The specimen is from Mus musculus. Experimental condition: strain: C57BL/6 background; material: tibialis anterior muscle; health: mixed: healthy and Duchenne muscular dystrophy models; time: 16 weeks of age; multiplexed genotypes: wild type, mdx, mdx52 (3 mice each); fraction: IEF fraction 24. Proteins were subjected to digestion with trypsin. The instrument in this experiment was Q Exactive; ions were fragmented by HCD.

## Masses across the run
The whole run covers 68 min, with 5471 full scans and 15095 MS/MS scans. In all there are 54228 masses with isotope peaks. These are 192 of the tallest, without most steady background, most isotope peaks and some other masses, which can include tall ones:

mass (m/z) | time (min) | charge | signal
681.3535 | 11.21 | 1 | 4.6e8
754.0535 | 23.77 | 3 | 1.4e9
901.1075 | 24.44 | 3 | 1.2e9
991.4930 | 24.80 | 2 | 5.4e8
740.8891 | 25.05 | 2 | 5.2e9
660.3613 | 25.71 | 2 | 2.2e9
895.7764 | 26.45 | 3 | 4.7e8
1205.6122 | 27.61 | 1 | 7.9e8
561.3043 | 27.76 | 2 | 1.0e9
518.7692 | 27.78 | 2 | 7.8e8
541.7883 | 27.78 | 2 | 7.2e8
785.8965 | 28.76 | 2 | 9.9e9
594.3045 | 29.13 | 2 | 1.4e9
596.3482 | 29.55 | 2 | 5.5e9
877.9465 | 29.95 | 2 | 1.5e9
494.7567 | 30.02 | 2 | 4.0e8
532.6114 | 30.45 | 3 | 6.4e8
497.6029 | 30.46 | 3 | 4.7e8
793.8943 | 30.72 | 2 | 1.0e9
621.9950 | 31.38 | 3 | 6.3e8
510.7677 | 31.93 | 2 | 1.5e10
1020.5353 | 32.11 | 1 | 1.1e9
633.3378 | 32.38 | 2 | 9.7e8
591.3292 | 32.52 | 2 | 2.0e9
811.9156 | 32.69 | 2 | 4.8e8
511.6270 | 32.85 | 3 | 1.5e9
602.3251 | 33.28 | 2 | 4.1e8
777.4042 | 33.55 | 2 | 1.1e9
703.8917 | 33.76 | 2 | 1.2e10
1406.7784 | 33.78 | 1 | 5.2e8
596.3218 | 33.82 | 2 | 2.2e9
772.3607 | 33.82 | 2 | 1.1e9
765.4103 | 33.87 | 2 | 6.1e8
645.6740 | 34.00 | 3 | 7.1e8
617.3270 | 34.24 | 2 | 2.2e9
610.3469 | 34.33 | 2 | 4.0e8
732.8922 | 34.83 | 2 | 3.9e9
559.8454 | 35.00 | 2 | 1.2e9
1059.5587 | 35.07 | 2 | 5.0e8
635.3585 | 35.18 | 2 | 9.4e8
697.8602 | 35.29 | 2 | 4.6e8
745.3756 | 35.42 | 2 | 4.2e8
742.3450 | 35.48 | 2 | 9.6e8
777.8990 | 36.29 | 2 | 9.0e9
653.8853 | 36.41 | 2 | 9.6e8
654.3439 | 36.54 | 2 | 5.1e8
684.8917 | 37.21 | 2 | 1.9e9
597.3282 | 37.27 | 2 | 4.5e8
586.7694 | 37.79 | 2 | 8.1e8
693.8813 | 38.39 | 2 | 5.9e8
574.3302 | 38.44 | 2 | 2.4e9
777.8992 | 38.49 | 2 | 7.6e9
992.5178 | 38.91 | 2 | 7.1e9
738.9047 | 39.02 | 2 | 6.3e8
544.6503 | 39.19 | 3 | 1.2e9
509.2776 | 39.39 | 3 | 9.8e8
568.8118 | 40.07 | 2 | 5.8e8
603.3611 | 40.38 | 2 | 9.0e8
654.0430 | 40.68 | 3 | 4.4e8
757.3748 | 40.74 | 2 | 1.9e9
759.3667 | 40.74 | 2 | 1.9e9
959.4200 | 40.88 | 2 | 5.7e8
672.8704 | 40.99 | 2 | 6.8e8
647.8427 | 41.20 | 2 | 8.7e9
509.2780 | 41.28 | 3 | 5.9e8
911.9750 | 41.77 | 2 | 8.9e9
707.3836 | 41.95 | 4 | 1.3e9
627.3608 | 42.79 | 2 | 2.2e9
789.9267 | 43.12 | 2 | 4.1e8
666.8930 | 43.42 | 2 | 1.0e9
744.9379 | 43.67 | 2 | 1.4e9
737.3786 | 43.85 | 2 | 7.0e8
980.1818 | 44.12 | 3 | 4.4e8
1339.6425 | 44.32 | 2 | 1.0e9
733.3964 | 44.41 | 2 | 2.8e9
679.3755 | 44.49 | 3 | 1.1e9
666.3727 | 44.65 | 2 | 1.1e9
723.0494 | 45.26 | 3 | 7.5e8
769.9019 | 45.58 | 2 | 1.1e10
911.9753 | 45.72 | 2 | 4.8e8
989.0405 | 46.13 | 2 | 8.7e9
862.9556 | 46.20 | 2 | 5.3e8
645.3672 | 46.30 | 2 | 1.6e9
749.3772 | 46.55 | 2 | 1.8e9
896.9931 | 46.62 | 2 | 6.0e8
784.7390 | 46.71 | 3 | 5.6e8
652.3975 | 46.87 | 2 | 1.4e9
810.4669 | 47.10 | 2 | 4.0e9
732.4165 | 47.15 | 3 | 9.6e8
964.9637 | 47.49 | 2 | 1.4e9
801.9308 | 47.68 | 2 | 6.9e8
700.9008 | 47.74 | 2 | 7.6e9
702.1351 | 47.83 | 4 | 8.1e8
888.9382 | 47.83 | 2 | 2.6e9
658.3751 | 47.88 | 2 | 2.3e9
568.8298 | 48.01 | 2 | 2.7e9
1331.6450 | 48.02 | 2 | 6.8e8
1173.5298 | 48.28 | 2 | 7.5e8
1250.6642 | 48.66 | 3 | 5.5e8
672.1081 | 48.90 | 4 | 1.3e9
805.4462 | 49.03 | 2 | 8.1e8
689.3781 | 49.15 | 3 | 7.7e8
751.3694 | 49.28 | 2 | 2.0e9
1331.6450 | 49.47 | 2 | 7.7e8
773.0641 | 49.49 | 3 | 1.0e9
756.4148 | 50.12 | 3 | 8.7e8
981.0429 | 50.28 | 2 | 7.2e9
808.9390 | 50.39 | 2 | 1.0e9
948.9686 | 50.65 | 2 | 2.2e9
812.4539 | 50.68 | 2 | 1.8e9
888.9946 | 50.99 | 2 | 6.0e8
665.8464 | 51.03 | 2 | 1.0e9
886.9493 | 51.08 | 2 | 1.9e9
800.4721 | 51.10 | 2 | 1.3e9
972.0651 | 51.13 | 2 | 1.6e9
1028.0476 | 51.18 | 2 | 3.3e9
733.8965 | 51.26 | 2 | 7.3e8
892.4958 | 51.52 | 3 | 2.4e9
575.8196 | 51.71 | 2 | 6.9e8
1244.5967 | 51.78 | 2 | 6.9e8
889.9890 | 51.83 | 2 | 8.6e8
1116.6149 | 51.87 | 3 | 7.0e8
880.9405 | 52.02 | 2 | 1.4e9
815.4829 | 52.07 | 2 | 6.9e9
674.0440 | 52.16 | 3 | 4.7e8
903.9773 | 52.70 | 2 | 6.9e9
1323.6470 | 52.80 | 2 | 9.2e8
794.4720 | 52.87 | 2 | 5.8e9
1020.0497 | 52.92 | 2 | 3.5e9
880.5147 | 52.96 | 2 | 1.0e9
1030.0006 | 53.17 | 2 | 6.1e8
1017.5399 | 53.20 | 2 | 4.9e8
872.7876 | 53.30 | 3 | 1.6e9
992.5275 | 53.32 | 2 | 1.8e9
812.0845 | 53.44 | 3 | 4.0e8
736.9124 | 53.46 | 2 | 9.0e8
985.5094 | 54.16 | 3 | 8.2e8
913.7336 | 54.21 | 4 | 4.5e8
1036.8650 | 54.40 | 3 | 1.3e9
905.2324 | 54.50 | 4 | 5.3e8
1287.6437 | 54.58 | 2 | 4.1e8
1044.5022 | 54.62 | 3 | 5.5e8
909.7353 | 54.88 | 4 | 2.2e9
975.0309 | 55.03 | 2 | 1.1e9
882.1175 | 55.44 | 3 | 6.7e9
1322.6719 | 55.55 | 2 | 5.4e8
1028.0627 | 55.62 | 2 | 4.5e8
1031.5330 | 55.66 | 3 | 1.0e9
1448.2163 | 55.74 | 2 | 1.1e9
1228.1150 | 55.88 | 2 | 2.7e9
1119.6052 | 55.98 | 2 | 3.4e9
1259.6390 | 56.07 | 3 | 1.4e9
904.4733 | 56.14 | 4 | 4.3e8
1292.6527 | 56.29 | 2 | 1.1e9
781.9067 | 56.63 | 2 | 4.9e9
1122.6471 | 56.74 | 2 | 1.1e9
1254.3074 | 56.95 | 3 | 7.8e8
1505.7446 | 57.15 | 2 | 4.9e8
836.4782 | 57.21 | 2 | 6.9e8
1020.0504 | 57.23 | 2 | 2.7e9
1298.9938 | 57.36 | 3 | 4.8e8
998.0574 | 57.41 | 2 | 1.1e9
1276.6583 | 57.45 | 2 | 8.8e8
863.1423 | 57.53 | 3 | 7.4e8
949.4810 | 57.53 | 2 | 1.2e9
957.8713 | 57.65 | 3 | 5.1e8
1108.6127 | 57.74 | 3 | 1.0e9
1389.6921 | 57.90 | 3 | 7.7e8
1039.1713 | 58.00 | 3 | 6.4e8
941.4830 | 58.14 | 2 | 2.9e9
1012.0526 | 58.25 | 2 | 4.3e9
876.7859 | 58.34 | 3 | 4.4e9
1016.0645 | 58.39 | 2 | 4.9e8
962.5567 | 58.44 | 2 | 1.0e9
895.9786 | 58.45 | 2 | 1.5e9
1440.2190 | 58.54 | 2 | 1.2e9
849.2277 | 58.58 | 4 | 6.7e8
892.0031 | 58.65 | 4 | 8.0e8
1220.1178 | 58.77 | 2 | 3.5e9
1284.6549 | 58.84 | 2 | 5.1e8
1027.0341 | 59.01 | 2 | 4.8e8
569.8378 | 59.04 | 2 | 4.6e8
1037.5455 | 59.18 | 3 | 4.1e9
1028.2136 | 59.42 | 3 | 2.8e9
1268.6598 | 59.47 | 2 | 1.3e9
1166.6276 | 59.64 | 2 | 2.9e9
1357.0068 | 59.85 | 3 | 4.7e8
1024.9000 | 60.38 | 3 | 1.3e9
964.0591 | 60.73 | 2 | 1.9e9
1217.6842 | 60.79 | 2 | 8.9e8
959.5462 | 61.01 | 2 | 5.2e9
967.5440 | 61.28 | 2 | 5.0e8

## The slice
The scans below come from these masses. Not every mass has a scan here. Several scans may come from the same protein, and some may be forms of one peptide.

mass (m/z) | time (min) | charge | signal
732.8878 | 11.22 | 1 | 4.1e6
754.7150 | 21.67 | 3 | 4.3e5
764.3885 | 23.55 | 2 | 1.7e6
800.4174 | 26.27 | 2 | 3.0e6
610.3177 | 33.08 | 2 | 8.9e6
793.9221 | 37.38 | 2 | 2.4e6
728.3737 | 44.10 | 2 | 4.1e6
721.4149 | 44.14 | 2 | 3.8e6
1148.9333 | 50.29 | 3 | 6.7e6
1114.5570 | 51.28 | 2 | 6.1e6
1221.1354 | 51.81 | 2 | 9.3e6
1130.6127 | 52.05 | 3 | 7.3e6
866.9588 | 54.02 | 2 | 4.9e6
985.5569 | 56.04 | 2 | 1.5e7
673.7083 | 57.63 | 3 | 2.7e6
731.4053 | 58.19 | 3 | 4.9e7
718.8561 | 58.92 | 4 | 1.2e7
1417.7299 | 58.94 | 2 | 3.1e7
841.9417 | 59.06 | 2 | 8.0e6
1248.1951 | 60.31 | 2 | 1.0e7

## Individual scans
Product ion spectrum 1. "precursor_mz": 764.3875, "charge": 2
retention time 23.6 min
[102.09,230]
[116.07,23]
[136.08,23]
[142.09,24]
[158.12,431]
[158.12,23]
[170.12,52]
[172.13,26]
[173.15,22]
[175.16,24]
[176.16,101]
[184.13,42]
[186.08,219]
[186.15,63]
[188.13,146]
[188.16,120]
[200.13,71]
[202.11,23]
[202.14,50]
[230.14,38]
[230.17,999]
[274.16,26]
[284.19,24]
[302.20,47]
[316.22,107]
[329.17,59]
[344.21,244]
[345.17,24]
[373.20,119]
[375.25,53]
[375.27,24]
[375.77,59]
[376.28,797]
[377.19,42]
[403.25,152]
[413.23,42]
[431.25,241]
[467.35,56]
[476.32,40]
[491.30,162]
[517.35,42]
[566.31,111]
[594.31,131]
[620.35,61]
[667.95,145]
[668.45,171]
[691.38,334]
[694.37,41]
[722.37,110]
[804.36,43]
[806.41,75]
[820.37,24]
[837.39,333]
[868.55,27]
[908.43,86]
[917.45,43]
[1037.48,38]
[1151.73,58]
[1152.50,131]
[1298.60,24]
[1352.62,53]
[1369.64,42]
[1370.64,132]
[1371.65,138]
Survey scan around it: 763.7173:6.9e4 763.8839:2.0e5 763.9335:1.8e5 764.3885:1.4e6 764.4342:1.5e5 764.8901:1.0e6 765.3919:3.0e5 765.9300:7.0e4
Assigned peaks: 376.28: y1 +K[+229.1629]; 491.30: y2 +D; 620.35: y3 +E; 691.38: y4 +A; 806.41: y5 +D; 344.21: b1 +[+229.1629]-N; 431.25: b2 +S; 594.31: b3 +Y; 722.37: b4 +Q; 837.39: b5 +D; 908.43: b6 +A; 1037.48: b7 +E; 1152.50: b8 +D; 917.45: y6-NH3; 413.23: b2-H2O; 820.37: b5-NH3; 316.22: a1; 403.25: a2; 566.31: a3; 694.37: a4; 136.08: Y immonium; 230.17: tag ion
Rank 1: [+229.1629]-NSYQDAEDK[+229.1629]
Match probability: 99%
From: Caldesmon 1 (Cald1, E9QA16)

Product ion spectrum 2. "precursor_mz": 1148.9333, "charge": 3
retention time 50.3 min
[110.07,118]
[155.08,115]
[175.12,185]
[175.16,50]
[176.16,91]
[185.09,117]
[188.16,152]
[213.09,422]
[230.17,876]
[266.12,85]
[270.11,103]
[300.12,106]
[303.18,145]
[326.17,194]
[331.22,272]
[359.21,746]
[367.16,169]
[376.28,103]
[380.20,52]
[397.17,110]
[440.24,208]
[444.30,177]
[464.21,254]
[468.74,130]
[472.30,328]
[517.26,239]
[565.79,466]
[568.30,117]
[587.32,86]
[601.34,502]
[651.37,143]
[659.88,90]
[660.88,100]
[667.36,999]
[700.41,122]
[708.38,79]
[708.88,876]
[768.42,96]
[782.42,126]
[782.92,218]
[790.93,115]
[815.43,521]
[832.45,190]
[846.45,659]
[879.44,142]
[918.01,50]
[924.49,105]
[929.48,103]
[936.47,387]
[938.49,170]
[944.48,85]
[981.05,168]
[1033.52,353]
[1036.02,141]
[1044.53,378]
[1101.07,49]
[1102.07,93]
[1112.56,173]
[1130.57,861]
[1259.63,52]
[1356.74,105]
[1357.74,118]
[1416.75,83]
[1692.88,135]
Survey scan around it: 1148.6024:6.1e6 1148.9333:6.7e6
Assigned peaks: 175.12: y1 +R; 303.18: y2 +Q; 440.24: y3 +H; 568.30: y4 +Q; 667.36: y5 +V; 879.44: y7 +PD; 936.47: y8 +G; 468.74: y8++; 1033.52: y9 +P; 517.26: y9++; 1130.57: y10 +P; 565.79: y10++; 1356.74: y12 +LI; 359.21: b1 +[+229.1629]-E; 472.30: b2 +I; 601.34: b3 +E; 700.41: b4 +V; 815.43: b5 +D; 944.48: b6 +E; 651.37: b7++ +K[+229.1629]; 1416.75: b8 +D; 708.88: b8++; 782.42: b9++ +F; 846.45: b10++ +Q; 938.49: b12++ +PS; 1044.53: b14++ +PD; 1101.07: b15++ +L; 1112.56: y10-H2O; 929.48: b12-H2O++; 1036.02: b14-NH3++; 331.22: a1; 444.30: a2; 155.08: internal PG; 185.09: internal PS; 213.09: internal PD; 266.12: internal QH; 270.11: internal GPD; 300.12: internal SPD; 326.17: internal PDL; 367.16: internal PGPD; 397.17: internal PSPD; 464.21: internal PPGPD; 110.07: H immonium; 230.17: tag ion; 782.92: b9++ isotope; 1357.74: y12 isotope
Rank 1: [+229.1629]-EIEVDEK[+229.1629]DFQPSPDLIPPGPDVQHQR isolated at M+1
Match probability: 99%
From: Xin actin-binding repeat-containing protein 1 (Xirp1, O70373)

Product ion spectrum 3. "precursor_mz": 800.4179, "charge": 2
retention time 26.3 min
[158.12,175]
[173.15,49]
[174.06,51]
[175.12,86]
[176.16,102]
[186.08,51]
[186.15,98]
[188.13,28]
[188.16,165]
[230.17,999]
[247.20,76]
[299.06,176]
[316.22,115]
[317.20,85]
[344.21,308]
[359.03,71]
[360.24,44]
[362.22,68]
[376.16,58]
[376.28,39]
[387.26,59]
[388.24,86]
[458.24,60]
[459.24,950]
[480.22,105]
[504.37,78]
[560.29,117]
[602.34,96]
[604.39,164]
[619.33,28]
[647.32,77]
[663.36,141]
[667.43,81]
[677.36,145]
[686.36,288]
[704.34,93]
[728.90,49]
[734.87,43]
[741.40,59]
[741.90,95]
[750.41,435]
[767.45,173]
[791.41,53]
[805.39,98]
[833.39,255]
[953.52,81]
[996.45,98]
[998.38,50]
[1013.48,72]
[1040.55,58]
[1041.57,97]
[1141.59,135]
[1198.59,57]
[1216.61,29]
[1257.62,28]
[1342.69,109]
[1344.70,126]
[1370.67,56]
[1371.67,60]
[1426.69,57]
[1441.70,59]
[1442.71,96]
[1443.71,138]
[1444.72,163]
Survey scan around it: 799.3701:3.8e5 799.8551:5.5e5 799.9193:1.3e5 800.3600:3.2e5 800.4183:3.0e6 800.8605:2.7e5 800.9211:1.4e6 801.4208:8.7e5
Assigned peaks: 376.28: y1 +K[+229.1629]; 604.39: y2 +K[+100.0160]; 767.45: y3 +Y; 953.52: y5 +GE; 1040.55: y6 +S; 1141.59: y7 +T; 344.21: b1 +[+229.1629]-N; 459.24: b2 +D; 560.29: b3 +T; 647.32: b4 +S; 704.34: b5 +G; 833.39: b6 +E; 996.45: b7 +Y; 316.22: a1; 619.33: a4; 805.39: a6; 791.41: precursor-H2O++; 230.17: tag ion
Rank 1: [+229.1629]-NDTSGEYK[+100.0160]K[+229.1629]
Match probability: 90%
From: Annexin A6 (Anxa6, P14824)

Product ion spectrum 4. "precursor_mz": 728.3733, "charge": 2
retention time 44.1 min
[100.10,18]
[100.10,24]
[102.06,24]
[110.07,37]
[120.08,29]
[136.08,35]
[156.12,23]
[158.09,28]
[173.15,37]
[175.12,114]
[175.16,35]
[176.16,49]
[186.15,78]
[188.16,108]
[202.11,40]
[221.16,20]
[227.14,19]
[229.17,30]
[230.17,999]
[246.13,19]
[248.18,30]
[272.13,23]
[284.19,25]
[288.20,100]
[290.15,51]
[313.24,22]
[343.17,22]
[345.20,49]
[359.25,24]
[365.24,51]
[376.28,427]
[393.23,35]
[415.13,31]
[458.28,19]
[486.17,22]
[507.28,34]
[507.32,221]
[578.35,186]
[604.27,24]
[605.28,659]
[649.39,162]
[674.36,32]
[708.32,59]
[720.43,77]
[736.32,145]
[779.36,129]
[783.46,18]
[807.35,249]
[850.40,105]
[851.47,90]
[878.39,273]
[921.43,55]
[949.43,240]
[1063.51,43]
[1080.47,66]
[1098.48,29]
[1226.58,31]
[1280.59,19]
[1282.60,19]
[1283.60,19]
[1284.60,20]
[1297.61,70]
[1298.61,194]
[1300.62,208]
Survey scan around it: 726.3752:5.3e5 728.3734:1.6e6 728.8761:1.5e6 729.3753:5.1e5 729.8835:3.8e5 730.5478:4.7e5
Assigned peaks: 376.28: y1 +K[+229.1629]; 507.32: y2 +M; 578.35: y3 +A; 649.39: y4 +A; 720.43: y5 +A; 851.47: y6 +M; 1063.51: y8 +D[-18.0106]D; 393.23: b1 +[+229.1629]-Y; 605.28: b3 +D[-18.0106]D; 736.32: b4 +M; 807.35: b5 +A; 878.39: b6 +A; 949.43: b7 +A; 1080.47: b8 +M; 359.25: y1-NH3; 365.24: a1; 708.32: a4; 779.36: a5; 850.40: a6; 921.43: a7; 415.13: internal D[-18.0106]DMA; 136.08: Y immonium; 230.17: tag ion
Rank 1: [+229.1629]-YD[-18.0106]DMAAAMK[+229.1629]
Match probability: 45%
Close rivals: [+229.1629]-YDD[-18.0106]MAAAMK[+229.1629] 45%
From: 14-3-3 protein gamma (Ywhag, P61982) (or a close relative)

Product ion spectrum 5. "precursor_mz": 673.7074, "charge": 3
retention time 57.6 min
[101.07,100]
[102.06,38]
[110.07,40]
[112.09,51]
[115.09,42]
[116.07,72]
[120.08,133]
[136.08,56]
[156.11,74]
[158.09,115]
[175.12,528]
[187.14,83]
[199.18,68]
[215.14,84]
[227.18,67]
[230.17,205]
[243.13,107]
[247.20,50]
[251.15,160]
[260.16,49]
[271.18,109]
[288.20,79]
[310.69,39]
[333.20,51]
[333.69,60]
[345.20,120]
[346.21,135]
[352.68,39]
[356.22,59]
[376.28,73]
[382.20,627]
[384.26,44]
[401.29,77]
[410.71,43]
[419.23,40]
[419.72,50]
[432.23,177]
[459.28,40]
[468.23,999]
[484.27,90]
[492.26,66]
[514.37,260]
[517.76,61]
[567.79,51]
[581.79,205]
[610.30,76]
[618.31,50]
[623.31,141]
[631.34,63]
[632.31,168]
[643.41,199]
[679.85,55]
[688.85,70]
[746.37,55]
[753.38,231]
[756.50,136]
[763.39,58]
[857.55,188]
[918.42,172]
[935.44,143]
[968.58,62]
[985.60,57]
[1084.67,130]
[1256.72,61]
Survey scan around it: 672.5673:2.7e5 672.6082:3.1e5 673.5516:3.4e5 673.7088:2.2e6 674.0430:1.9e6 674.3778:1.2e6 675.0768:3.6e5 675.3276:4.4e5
Assigned peaks: 175.12: y1 +R; 288.20: y2 +L; 401.29: y3 +L; 514.37: y4 +L; 643.41: y5 +E; 756.50: y6 +L; 857.55: y7 +T; 985.60: y8 +Q; 1084.67: y9 +V; 1256.72: y11 +GD; 345.20: b1 +[+229.1629]-D; 251.15: b2++ +R; 763.39: b4 +FD; 382.20: b4++; 410.71: b5++ +G; 935.44: b6 +D; 468.23: b6++; 517.76: b7++ +V; 581.79: b8++ +Q; 632.31: b9++ +T; 688.85: b10++ +L; 753.38: b11++ +E; 158.09: y1-NH3; 271.18: y2-NH3; 384.26: y3-NH3; 968.58: y8-NH3; 484.27: b2-NH3; 631.34: b3-NH3; 746.37: b4-NH3; 918.42: b6-NH3; 623.31: b9-H2O++; 679.85: b10-H2O++; 187.14: internal TL-CO; 199.18: internal LL-CO; 215.14: internal TL; 227.18: internal LL; 243.13: internal LE; 356.22: internal LEL; 101.07: Q immonium; 102.06: E immonium; 112.09: R-NH3 immonium; 120.08: F immonium; 230.17: tag ion
Rank 1: [+229.1629]-DRFDGDVQTLELLLR
Match probability: 99%
From: Uncharacterized aarF domain-containing protein kinase 5 (Adck5, Q80V03)

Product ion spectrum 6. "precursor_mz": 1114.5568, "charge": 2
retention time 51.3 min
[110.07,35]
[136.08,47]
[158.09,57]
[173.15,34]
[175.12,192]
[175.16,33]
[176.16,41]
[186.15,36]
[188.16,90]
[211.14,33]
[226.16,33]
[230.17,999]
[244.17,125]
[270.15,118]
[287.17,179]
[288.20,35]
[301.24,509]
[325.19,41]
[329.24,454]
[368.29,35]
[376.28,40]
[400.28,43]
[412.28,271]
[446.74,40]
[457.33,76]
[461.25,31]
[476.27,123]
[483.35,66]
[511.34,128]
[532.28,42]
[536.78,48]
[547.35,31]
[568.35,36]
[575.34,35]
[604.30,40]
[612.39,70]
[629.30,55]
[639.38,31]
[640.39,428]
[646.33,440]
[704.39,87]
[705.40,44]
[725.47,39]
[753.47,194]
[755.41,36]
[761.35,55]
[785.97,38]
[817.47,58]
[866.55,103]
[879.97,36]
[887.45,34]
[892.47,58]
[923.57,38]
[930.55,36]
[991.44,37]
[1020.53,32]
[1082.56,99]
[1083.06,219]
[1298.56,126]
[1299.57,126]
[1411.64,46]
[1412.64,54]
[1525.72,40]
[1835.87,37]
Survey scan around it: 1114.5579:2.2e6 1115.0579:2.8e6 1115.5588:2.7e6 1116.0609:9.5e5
Assigned peaks: 175.12: y1 +R; 461.25: y4 +SQA; 532.28: y5 +A; 646.33: y6 +N; 761.35: y7 +D; 991.44: y9 +TE; 1298.56: y12 +GSY; 1411.64: y13 +L; 329.24: b1 +[+229.1629]-V; 476.27: b2 +M[+15.9949]; 575.34: b3 +V; 704.39: b4 +E; 817.47: b5 +L; 930.55: b6 +L; 158.09: y1-NH3; 629.30: y6-NH3; 1835.87: y17-CH4SO; 412.28: b2-CH4SO; 511.34: b3-CH4SO; 640.39: b4-CH4SO; 753.47: b5-CH4SO; 866.55: b6-CH4SO; 923.57: b7-CH4SO; 301.24: a1; 547.35: a3; 1082.56: precursor-CH4SO++; 136.08: Y immonium; 230.17: tag ion; 1083.06: precursor-CH4SO++ isotope; 1299.57: y12 isotope; 1412.64: y13 isotope
Rank 1: [+229.1629]-VM[+15.9949]VELLGSYTEDNASQAR
Match probability: 99%
From: Eukaryotic translation initiation factor 3 subunit M (Eif3m, Q99JX4)

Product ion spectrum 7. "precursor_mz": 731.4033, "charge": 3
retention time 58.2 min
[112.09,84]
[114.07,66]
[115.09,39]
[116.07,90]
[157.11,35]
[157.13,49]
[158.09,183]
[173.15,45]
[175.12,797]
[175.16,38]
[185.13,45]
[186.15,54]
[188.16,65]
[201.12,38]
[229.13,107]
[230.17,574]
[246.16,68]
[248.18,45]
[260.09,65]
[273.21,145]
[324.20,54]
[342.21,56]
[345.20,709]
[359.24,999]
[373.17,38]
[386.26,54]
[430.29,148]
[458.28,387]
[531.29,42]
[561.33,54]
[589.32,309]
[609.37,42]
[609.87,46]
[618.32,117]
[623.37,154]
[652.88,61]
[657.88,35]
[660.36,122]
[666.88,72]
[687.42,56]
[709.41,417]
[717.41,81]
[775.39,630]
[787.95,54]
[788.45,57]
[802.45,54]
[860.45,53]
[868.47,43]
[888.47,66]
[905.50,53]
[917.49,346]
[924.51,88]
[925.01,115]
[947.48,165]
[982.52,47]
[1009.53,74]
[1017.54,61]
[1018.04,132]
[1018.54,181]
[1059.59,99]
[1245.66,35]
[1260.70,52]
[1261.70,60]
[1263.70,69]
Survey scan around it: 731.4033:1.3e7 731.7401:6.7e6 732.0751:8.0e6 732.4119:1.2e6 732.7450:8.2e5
Assigned peaks: 175.12: y1 +R; 246.16: y2 +A; 359.24: y3 +L; 531.29: y5 +GD; 618.32: y6 +S; 860.45: y8 +EI; 947.48: y9 +S; 652.88: y10++ +K[+229.1629]; 709.41: y11++ +L; 802.45: y13++ +AD; 924.51: y15++ +LM; 345.20: b1 +[+229.1629]-D; 458.28: b2 +L; 589.32: b3 +M; 660.36: b4 +A; 775.39: b5 +D; 888.47: b6 +L; 623.37: b7++ +K[+229.1629]; 666.88: b8++ +S; 787.95: b10++ +EI; 917.49: b13++ +SGD; 157.11: y1-H2O; 158.09: y1-NH3; 229.13: y2-NH3; 342.21: y3-NH3; 657.88: b8-H2O++; 430.29: a2; 561.33: a3; 157.13: internal LA-CO; 185.13: internal LA; 201.12: internal IS; 260.09: internal SGD; 373.17: internal ISGD; 687.42: internal LK[+229.1629]SE; 112.09: R-NH3 immonium; 230.17: tag ion; 788.45: b10++ isotope; 925.01: y15++ isotope
Rank 1: [+229.1629]-DLMADLK[+229.1629]SEISGDLAR
Match probability: 99%
From: Annexin A6 (Anxa6, P14824)

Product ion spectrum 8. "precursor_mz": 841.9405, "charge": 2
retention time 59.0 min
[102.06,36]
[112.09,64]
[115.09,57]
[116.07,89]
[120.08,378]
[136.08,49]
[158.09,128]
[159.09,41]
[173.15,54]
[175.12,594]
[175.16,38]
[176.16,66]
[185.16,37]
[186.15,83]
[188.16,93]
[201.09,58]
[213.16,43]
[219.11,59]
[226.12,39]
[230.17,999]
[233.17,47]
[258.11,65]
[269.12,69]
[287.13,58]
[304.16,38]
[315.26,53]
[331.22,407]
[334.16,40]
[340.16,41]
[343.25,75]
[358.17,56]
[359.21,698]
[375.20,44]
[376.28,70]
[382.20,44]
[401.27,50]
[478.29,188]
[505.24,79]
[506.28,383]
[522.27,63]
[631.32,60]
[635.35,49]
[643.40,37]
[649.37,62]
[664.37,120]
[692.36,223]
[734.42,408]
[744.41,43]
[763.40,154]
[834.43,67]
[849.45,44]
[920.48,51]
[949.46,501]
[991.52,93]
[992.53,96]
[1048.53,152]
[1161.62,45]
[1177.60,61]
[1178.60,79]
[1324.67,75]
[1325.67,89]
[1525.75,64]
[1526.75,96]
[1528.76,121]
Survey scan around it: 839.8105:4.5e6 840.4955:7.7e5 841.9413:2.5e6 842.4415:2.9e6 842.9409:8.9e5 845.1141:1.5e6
Assigned peaks: 175.12: y1 +R; 304.16: y2 +E; 375.20: y3 +A; 522.27: y4 +F; 635.35: y5 +I; 734.42: y6 +V; 849.45: y7 +D; 920.48: y8 +A; 991.52: y9 +A; 1177.60: y10 +W; 1324.67: y11 +F; 359.21: b1 +[+229.1629]-E; 506.28: b2 +F; 692.36: b3 +W; 763.40: b4 +A; 834.43: b5 +A; 949.46: b6 +D; 1048.53: b7 +V; 1161.62: b8 +I; 158.09: y1-NH3; 287.13: y2-NH3; 358.17: y3-NH3; 505.24: y4-NH3; 331.22: a1; 478.29: a2; 664.37: a3; 185.16: internal VI-CO; 201.09: internal AE; 213.16: internal VI; 219.11: internal FA; 258.11: internal AAD; 334.16: internal FW; 102.06: E immonium; 112.09: R-NH3 immonium; 120.08: F immonium; 159.09: W immonium; 230.17: tag ion; 992.53: y9 isotope; 1178.60: y10 isotope; 1325.67: y11 isotope
Rank 1: [+229.1629]-EFWAADVIFAER
Match probability: 99%
From: Histone-lysine N-methyltransferase Smyd1 (Smyd1, P97443)

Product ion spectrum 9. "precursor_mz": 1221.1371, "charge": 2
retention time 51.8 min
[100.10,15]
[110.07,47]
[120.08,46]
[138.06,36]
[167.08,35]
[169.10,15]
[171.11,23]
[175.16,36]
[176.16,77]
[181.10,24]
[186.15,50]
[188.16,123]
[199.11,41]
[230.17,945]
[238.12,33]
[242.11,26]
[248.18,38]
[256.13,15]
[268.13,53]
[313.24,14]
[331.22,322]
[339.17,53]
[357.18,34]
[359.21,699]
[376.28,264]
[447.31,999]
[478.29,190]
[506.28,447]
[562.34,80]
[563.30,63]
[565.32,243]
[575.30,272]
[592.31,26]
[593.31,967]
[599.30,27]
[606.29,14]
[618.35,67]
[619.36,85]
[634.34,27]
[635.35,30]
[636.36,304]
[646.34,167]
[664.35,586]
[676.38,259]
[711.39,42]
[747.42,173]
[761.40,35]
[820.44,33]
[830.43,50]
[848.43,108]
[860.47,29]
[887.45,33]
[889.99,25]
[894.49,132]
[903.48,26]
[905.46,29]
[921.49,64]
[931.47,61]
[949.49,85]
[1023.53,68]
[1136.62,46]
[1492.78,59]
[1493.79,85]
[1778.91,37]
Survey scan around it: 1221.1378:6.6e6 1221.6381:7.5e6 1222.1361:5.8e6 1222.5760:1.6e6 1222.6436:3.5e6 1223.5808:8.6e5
Assigned peaks: 376.28: y1 +K[+229.1629]; 447.31: y2 +A; 562.34: y3 +D; 619.36: y4 +G; 676.38: y5 +G; 747.42: y6 +A; 894.49: y7 +F; 1023.53: y8 +E; 1136.62: y9 +L; 1492.78: y13; 359.21: b1 +[+229.1629]-E; 506.28: b2 +F; 593.31: b3 +S; 664.35: b4 +A; 761.40: b5 +P; 848.43: b6 +S; 949.49: b7 +T; 575.30: b3-H2O; 646.34: b4-H2O; 830.43: b6-H2O; 931.47: b7-H2O; 331.22: a1; 478.29: a2; 565.32: a3; 636.36: a4; 820.44: a6; 921.49: a7; 169.10: internal AP; 171.11: internal TP-CO; 181.10: internal TP-H2O; 199.11: internal TP; 238.12: internal SAP-H2O; 256.13: internal SAP; 357.18: internal APST; 599.30: internal PTGTLE; 120.08: F immonium; 230.17: tag ion; 1493.79: y13 isotope
Rank 1: [+229.1629]-EFSAPSTPTGTLEFAGGDAK[+229.1629]
Match probability: 99%
From: AHNAK nucleoprotein (Ahnak, E9Q616)

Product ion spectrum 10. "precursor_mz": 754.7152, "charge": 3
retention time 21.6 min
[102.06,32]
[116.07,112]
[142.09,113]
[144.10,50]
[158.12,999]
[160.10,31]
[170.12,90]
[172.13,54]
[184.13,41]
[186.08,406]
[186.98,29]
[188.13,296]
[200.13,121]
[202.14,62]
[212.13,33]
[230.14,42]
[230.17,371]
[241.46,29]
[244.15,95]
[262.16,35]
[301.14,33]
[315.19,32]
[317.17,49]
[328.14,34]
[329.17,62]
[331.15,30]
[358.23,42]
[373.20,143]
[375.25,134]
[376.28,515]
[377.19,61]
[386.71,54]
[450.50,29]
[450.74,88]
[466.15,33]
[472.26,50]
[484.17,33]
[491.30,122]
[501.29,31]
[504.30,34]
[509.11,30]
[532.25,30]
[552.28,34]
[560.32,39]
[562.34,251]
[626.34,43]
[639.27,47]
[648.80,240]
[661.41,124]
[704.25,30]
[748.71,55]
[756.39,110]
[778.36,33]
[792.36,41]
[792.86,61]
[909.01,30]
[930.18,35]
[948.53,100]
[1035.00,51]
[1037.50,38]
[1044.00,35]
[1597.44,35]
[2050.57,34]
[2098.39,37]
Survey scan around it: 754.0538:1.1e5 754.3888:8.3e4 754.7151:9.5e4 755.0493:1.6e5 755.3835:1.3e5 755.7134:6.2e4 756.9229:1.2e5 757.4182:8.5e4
Assigned peaks: no ion series assigned
Rank 1: not identified

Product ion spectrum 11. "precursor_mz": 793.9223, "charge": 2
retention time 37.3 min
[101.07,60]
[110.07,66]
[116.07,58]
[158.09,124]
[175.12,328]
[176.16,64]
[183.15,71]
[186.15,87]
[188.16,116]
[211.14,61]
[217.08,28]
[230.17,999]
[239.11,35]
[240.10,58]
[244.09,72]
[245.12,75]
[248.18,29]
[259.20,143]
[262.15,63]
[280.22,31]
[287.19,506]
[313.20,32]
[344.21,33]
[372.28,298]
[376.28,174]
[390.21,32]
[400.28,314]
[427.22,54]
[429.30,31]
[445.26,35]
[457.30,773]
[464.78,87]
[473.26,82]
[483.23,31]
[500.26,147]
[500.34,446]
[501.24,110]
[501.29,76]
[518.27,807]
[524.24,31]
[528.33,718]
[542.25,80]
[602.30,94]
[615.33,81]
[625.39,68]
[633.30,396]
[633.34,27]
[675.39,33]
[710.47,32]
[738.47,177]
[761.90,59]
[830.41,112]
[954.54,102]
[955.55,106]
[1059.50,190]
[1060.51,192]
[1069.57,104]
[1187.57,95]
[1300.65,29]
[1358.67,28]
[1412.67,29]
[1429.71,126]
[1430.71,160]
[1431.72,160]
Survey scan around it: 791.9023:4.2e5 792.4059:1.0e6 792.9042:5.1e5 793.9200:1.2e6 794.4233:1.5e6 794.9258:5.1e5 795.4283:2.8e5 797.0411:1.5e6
Assigned peaks: 175.12: y1 +R; 262.15: y2 +S; 390.21: y3 +Q; 518.27: y4 +Q; 633.30: y5 +D; 1059.50: y9; 1187.57: y11 +GA; 1300.65: y12 +L; 287.19: b1 +[+229.1629]-G; 400.28: b2 +L; 457.30: b3 +G; 528.33: b4 +A; 625.39: b5 +P; 738.47: b6 +L; 954.54: b8 +TD; 1069.57: b9 +D; 158.09: y1-NH3; 245.12: y2-NH3; 500.26: y4-H2O; 501.24: y4-NH3; 259.20: a1; 372.28: a2; 429.30: a3; 500.34: a4; 710.47: a6; 183.15: internal PL-CO; 211.14: internal PL; 217.08: internal TD; 244.09: internal DQ; 427.22: internal PLTD; 542.25: internal PLTDD; 101.07: Q immonium; 230.17: tag ion; 955.55: b8 isotope; 1060.51: y9 isotope
Rank 1: [+229.1629]-GLGAPLTDDQQSR
Match probability: 99%
From: TRIO and F-actin-binding protein (Triobp, Q99KW3)

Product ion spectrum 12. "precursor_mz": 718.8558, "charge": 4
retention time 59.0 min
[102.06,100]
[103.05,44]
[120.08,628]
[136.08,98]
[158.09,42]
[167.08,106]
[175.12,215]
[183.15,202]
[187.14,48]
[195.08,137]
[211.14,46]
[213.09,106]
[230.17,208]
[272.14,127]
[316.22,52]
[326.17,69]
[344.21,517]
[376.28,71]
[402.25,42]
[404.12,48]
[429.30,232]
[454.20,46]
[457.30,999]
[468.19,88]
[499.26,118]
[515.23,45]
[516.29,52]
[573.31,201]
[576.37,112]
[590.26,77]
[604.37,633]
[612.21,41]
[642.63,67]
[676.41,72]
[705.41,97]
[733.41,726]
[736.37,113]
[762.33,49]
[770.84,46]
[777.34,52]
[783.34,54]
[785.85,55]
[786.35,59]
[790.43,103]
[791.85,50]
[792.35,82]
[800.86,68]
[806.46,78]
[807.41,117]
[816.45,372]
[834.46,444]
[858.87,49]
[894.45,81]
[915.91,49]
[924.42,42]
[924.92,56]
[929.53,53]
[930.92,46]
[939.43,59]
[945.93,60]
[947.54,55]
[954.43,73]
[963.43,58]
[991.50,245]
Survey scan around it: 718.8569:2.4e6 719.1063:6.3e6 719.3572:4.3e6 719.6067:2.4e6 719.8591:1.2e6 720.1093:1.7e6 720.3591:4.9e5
Assigned peaks: 175.12: y1 +R; 402.25: y3 +IN; 516.29: y4 +N; 573.31: y5 +G; 736.37: y6 +Y; 807.41: y7 +A; 894.45: y8 +S; 991.50: y9 +P; 800.86: y15++; 963.43: y18++ +PLD; 344.21: b1 +[+229.1629]-N; 457.30: b2 +L; 604.37: b3 +F; 733.41: b4 +E; 834.46: b5 +T; 947.54: b6 +L; 158.09: y1-NH3; 272.14: y2-NH3; 499.26: y4-NH3; 791.85: y15-H2O++; 792.35: y15-NH3++; 954.43: y18-H2O++; 816.45: b5-H2O; 929.53: b6-H2O; 316.22: a1; 429.30: a2; 576.37: a3; 705.41: a4; 806.46: a5; 183.15: internal LP-CO; 211.14: internal LP; 326.17: internal PLD; 102.06: E immonium; 120.08: F immonium; 136.08: Y immonium; 230.17: tag ion
Rank 1: [+229.1629]-NLFETLPLDSIGQGEPSAYGNINR plus a calcium ion in place of two protons (+37.947 Da), site not determined
Match probability: 90%
From: Xin actin-binding repeat-containing protein 1 (Xirp1, O70373)

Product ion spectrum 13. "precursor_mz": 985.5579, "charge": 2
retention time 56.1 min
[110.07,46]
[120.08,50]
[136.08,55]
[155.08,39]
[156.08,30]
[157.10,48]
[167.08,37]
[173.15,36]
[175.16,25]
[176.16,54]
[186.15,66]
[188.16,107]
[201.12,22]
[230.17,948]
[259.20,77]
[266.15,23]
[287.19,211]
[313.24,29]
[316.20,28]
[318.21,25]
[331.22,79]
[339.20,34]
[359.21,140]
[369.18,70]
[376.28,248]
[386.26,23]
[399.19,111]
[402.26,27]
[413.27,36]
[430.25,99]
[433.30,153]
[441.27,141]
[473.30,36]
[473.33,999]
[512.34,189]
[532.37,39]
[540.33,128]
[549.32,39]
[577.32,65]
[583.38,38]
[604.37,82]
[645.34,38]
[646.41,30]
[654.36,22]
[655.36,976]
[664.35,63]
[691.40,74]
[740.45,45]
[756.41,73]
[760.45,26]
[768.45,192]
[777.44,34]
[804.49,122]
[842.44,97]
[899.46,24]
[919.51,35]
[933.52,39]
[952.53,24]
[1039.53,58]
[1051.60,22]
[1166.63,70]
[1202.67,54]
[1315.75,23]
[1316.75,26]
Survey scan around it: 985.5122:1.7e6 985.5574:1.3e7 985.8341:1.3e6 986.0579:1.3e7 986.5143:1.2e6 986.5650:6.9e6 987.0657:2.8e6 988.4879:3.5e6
Assigned peaks: 376.28: y1 +K[+229.1629]; 473.33: y2 +P; 604.37: y3 +M; 691.40: y4 +S; 804.49: y5 +L; 919.51: y6 +D; 1202.67: y9 +PSV; 1315.75: y10 +L; 287.19: b1 +[+229.1629]-G; 441.27: b3 +PG; 540.33: b4 +V; 655.36: b5 +D; 768.45: b6 +L; 952.53: b8 +PS; 1051.60: b9 +V; 1166.63: b10 +D; 259.20: a1; 413.27: a3; 512.34: a4; 740.45: a6; 155.08: internal PG; 157.10: internal GV; 201.12: internal LS; 369.18: internal PGVD; 399.19: internal PSVD; 230.17: tag ion; 1316.75: y10 isotope
Rank 1: [+229.1629]-GPGVDLPSVDLSMPK[+229.1629]
Match probability: 99%
From: AHNAK nucleoprotein (Ahnak, E9Q616)

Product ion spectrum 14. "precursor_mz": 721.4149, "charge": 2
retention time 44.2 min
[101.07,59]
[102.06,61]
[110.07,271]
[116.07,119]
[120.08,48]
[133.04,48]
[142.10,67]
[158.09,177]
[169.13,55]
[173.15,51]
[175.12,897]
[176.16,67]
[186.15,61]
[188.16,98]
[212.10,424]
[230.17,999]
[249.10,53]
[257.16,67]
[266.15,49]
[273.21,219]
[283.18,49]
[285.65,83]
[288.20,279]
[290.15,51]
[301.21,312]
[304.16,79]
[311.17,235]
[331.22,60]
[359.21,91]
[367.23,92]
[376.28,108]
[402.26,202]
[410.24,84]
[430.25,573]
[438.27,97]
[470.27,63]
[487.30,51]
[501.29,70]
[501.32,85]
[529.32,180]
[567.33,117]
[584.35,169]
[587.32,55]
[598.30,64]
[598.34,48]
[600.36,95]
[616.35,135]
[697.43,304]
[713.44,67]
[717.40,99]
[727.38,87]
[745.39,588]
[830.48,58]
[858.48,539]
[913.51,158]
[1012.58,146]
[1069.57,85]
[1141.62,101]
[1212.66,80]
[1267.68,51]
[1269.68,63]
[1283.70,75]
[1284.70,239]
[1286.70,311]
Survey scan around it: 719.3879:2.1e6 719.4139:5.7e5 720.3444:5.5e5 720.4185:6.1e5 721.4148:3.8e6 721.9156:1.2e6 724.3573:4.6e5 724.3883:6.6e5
Assigned peaks: 175.12: y1 +R; 487.30: y4 +NVV; 584.35: y5 +P; 697.43: y6 +L; 913.51: y8 +SE; 1012.58: y9 +V; 1141.62: y10 +E; 301.21: b1 +[+229.1629]-A; 430.25: b2 +E; 529.32: b3 +V; 616.35: b4 +S; 745.39: b5 +E; 858.48: b6 +L; 1069.57: b8 +PN; 158.09: y1-NH3; 257.16: y2-NH3; 470.27: y4-NH3; 567.33: y5-NH3; 598.34: b4-H2O; 727.38: b5-H2O; 273.21: a1; 402.26: a2; 501.32: a3; 717.40: a5; 830.48: a6; 212.10: internal PN; 311.17: internal PNV; 410.24: internal PNVV; 102.06: E immonium; 230.17: tag ion
Rank 1: [+229.1629]-AEVSELPNVVR
Match probability: 99%
From: Glycine--tRNA ligase (Gars1, Q9CZD3)

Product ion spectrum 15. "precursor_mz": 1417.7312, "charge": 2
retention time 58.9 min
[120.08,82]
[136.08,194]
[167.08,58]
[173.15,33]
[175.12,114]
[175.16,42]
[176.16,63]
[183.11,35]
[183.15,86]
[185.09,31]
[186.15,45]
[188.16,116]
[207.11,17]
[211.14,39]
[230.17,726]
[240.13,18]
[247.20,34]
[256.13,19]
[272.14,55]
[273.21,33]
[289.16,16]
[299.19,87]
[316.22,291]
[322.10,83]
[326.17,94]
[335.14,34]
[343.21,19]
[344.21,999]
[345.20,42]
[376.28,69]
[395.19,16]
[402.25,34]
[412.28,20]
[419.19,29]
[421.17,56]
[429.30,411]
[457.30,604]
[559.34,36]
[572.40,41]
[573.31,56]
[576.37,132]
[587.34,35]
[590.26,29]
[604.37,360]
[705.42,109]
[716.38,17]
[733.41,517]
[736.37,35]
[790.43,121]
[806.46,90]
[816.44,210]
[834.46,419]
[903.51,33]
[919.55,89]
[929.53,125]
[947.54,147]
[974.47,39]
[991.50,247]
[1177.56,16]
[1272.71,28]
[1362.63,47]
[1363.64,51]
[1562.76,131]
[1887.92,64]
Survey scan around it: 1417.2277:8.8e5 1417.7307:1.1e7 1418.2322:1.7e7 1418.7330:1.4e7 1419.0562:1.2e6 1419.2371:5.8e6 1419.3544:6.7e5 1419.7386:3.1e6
Relative to scan 12, the neutral mass is about 37.95 Da lighter. The peaks in common include that scan's b4, b5, b6, y1, y3, y5, y6 and y9.
Assigned peaks: 175.12: y1 +R; 289.16: y2 +N; 402.25: y3 +I; 573.31: y5 +GN; 736.37: y6 +Y; 991.50: y9 +PSA; 1177.56: y11 +GE; 1362.63: y13 +GQ; 1562.76: y15 +SI; 1887.92: y18 +PLD; 344.21: b1 +[+229.1629]-N; 457.30: b2 +L; 604.37: b3 +F; 733.41: b4 +E; 834.46: b5 +T; 947.54: b6 +L; 1272.71: b9 +PLD; 272.14: y2-NH3; 974.47: y9-NH3; 587.34: b3-NH3; 716.38: b4-NH3; 816.44: b5-H2O; 929.53: b6-H2O; 316.22: a1; 429.30: a2; 576.37: a3; 705.42: a4; 806.46: a5; 919.55: a6; 167.08: internal PS-H2O; 183.15: internal LP-CO; 185.09: internal PS; 211.14: internal LP; 256.13: internal PSA; 326.17: internal PLD; 335.14: internal YGN; 419.19: internal PSAY; 590.26: internal PSAYGN; 120.08: F immonium; 136.08: Y immonium; 230.17: tag ion; 1363.64: y13 isotope
Rank 1: [+229.1629]-NLFETLPLDSIGQGEPSAYGNINR
Match probability: 99%
From: Xin actin-binding repeat-containing protein 1 (Xirp1, O70373)

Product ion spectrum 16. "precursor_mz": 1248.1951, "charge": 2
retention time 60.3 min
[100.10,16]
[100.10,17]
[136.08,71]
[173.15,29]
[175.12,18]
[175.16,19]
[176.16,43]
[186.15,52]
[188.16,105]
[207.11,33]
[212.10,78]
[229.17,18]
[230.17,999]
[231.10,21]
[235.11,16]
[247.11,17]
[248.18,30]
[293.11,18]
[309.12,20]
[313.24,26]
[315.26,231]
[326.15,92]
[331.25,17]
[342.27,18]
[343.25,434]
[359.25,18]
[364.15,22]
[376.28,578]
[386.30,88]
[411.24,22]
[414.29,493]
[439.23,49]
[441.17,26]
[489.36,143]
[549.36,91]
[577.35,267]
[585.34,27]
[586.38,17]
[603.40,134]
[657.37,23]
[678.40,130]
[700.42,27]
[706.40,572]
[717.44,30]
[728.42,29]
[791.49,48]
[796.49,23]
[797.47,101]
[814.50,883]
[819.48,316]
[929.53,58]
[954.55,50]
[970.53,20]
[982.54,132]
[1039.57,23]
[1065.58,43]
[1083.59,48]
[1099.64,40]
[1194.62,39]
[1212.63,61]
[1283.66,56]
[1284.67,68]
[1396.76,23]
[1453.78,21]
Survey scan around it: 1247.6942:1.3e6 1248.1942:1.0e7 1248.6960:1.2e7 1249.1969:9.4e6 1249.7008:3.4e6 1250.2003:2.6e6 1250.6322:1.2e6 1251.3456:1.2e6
Assigned peaks: 376.28: y1 +K[+229.1629]; 489.36: y2 +I; 603.40: y3 +N; 717.44: y4 +N; 814.50: y5 +P; 929.53: y6 +D; 1099.64: y8 +GI; 343.25: b1 +[+229.1629]-L; 414.29: b2 +A; 577.35: b3 +Y; 706.40: b4 +E; 819.48: b5 +L; 982.54: b6 +Y; 1083.59: b7 +T; 1212.63: b8 +E; 1283.66: b9 +A; 1396.76: b10 +L; 1453.78: b11 +G; 359.25: y1-NH3; 586.38: y3-NH3; 700.42: y4-NH3; 797.47: y5-NH3; 1065.58: b7-H2O; 1194.62: b8-H2O; 315.26: a1; 386.30: a2; 549.36: a3; 678.40: a4; 791.49: a5; 954.55: a6; 207.11: internal AY-CO; 212.10: internal PN; 231.10: internal TE; 235.11: internal AY; 293.11: internal YE; 326.15: internal PNN; 364.15: internal AYE; 439.23: internal PNNI; 441.17: internal DPNN; 136.08: Y immonium; 230.17: tag ion; 1284.67: b9 isotope
Rank 1: [+229.1629]-LAYELYTEALGIDPNNIK[+229.1629]
Match probability: 99%
From: DnaJ homolog subfamily C member 7 (Dnajc7, Q9QYI3)

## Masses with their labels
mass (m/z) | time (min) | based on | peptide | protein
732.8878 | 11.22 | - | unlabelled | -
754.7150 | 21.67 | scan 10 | unlabelled | -
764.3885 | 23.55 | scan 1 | [+229.1629]-NSYQDAEDK[+229.1629] | Cald1
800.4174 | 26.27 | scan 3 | [+229.1629]-NDTSGEYK[+100.0160]K[+229.1629] | Anxa6
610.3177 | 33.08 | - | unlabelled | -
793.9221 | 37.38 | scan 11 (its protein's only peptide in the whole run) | [+229.1629]-GLGAPLTDDQQSR | Triobp (rests on one peptide)
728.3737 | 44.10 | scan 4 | [+229.1629]-YD[-18.0106]DMAAAMK[+229.1629] (site uncertain) | Ywhag (or a close relative)
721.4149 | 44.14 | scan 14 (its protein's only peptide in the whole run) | [+229.1629]-AEVSELPNVVR | Gars1 (rests on one peptide)
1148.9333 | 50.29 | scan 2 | [+229.1629]-EIEVDEK[+229.1629]DFQPSPDLIPPGPDVQHQR isolated at M+1 | Xirp1
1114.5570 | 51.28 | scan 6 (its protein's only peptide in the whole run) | [+229.1629]-VM[+15.9949]VELLGSYTEDNASQAR | Eif3m (rests on one peptide)
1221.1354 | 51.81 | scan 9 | [+229.1629]-EFSAPSTPTGTLEFAGGDAK[+229.1629] | Ahnak
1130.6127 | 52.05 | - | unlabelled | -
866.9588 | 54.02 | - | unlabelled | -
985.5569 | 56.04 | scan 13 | [+229.1629]-GPGVDLPSVDLSMPK[+229.1629] | Ahnak
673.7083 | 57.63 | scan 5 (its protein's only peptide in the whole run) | [+229.1629]-DRFDGDVQTLELLLR | Adck5 (rests on one peptide)
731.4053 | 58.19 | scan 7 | [+229.1629]-DLMADLK[+229.1629]SEISGDLAR | Anxa6
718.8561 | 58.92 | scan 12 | [+229.1629]-NLFETLPLDSIGQGEPSAYGNINR and a calcium ion in place of two protons (+37.947 Da), position not fixed by the fragments | Xirp1
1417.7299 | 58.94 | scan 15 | [+229.1629]-NLFETLPLDSIGQGEPSAYGNINR | Xirp1
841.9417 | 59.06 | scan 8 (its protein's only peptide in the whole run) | [+229.1629]-EFWAADVIFAER | Smyd1 (rests on one peptide)
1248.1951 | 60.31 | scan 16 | [+229.1629]-LAYELYTEALGIDPNNIK[+229.1629] | Dnajc7

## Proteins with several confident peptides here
- Scans 2, 12 and 15: 2 peptides of Xin actin-binding repeat-containing protein 1 (Xirp1, O70373). These scans cover residues 321-346 and 447-470 of its 1129 residues.
- Scans 3 and 7: 2 peptides of Annexin A6 (Anxa6, P14824). These scans cover residues 307-315 and 412-427 of its 673 residues.
- Scans 9 and 13: 2 peptides of AHNAK nucleoprotein (Ahnak, E9Q616). These scans cover residues 5062-5076 and 5561-5580 of its 5656 residues.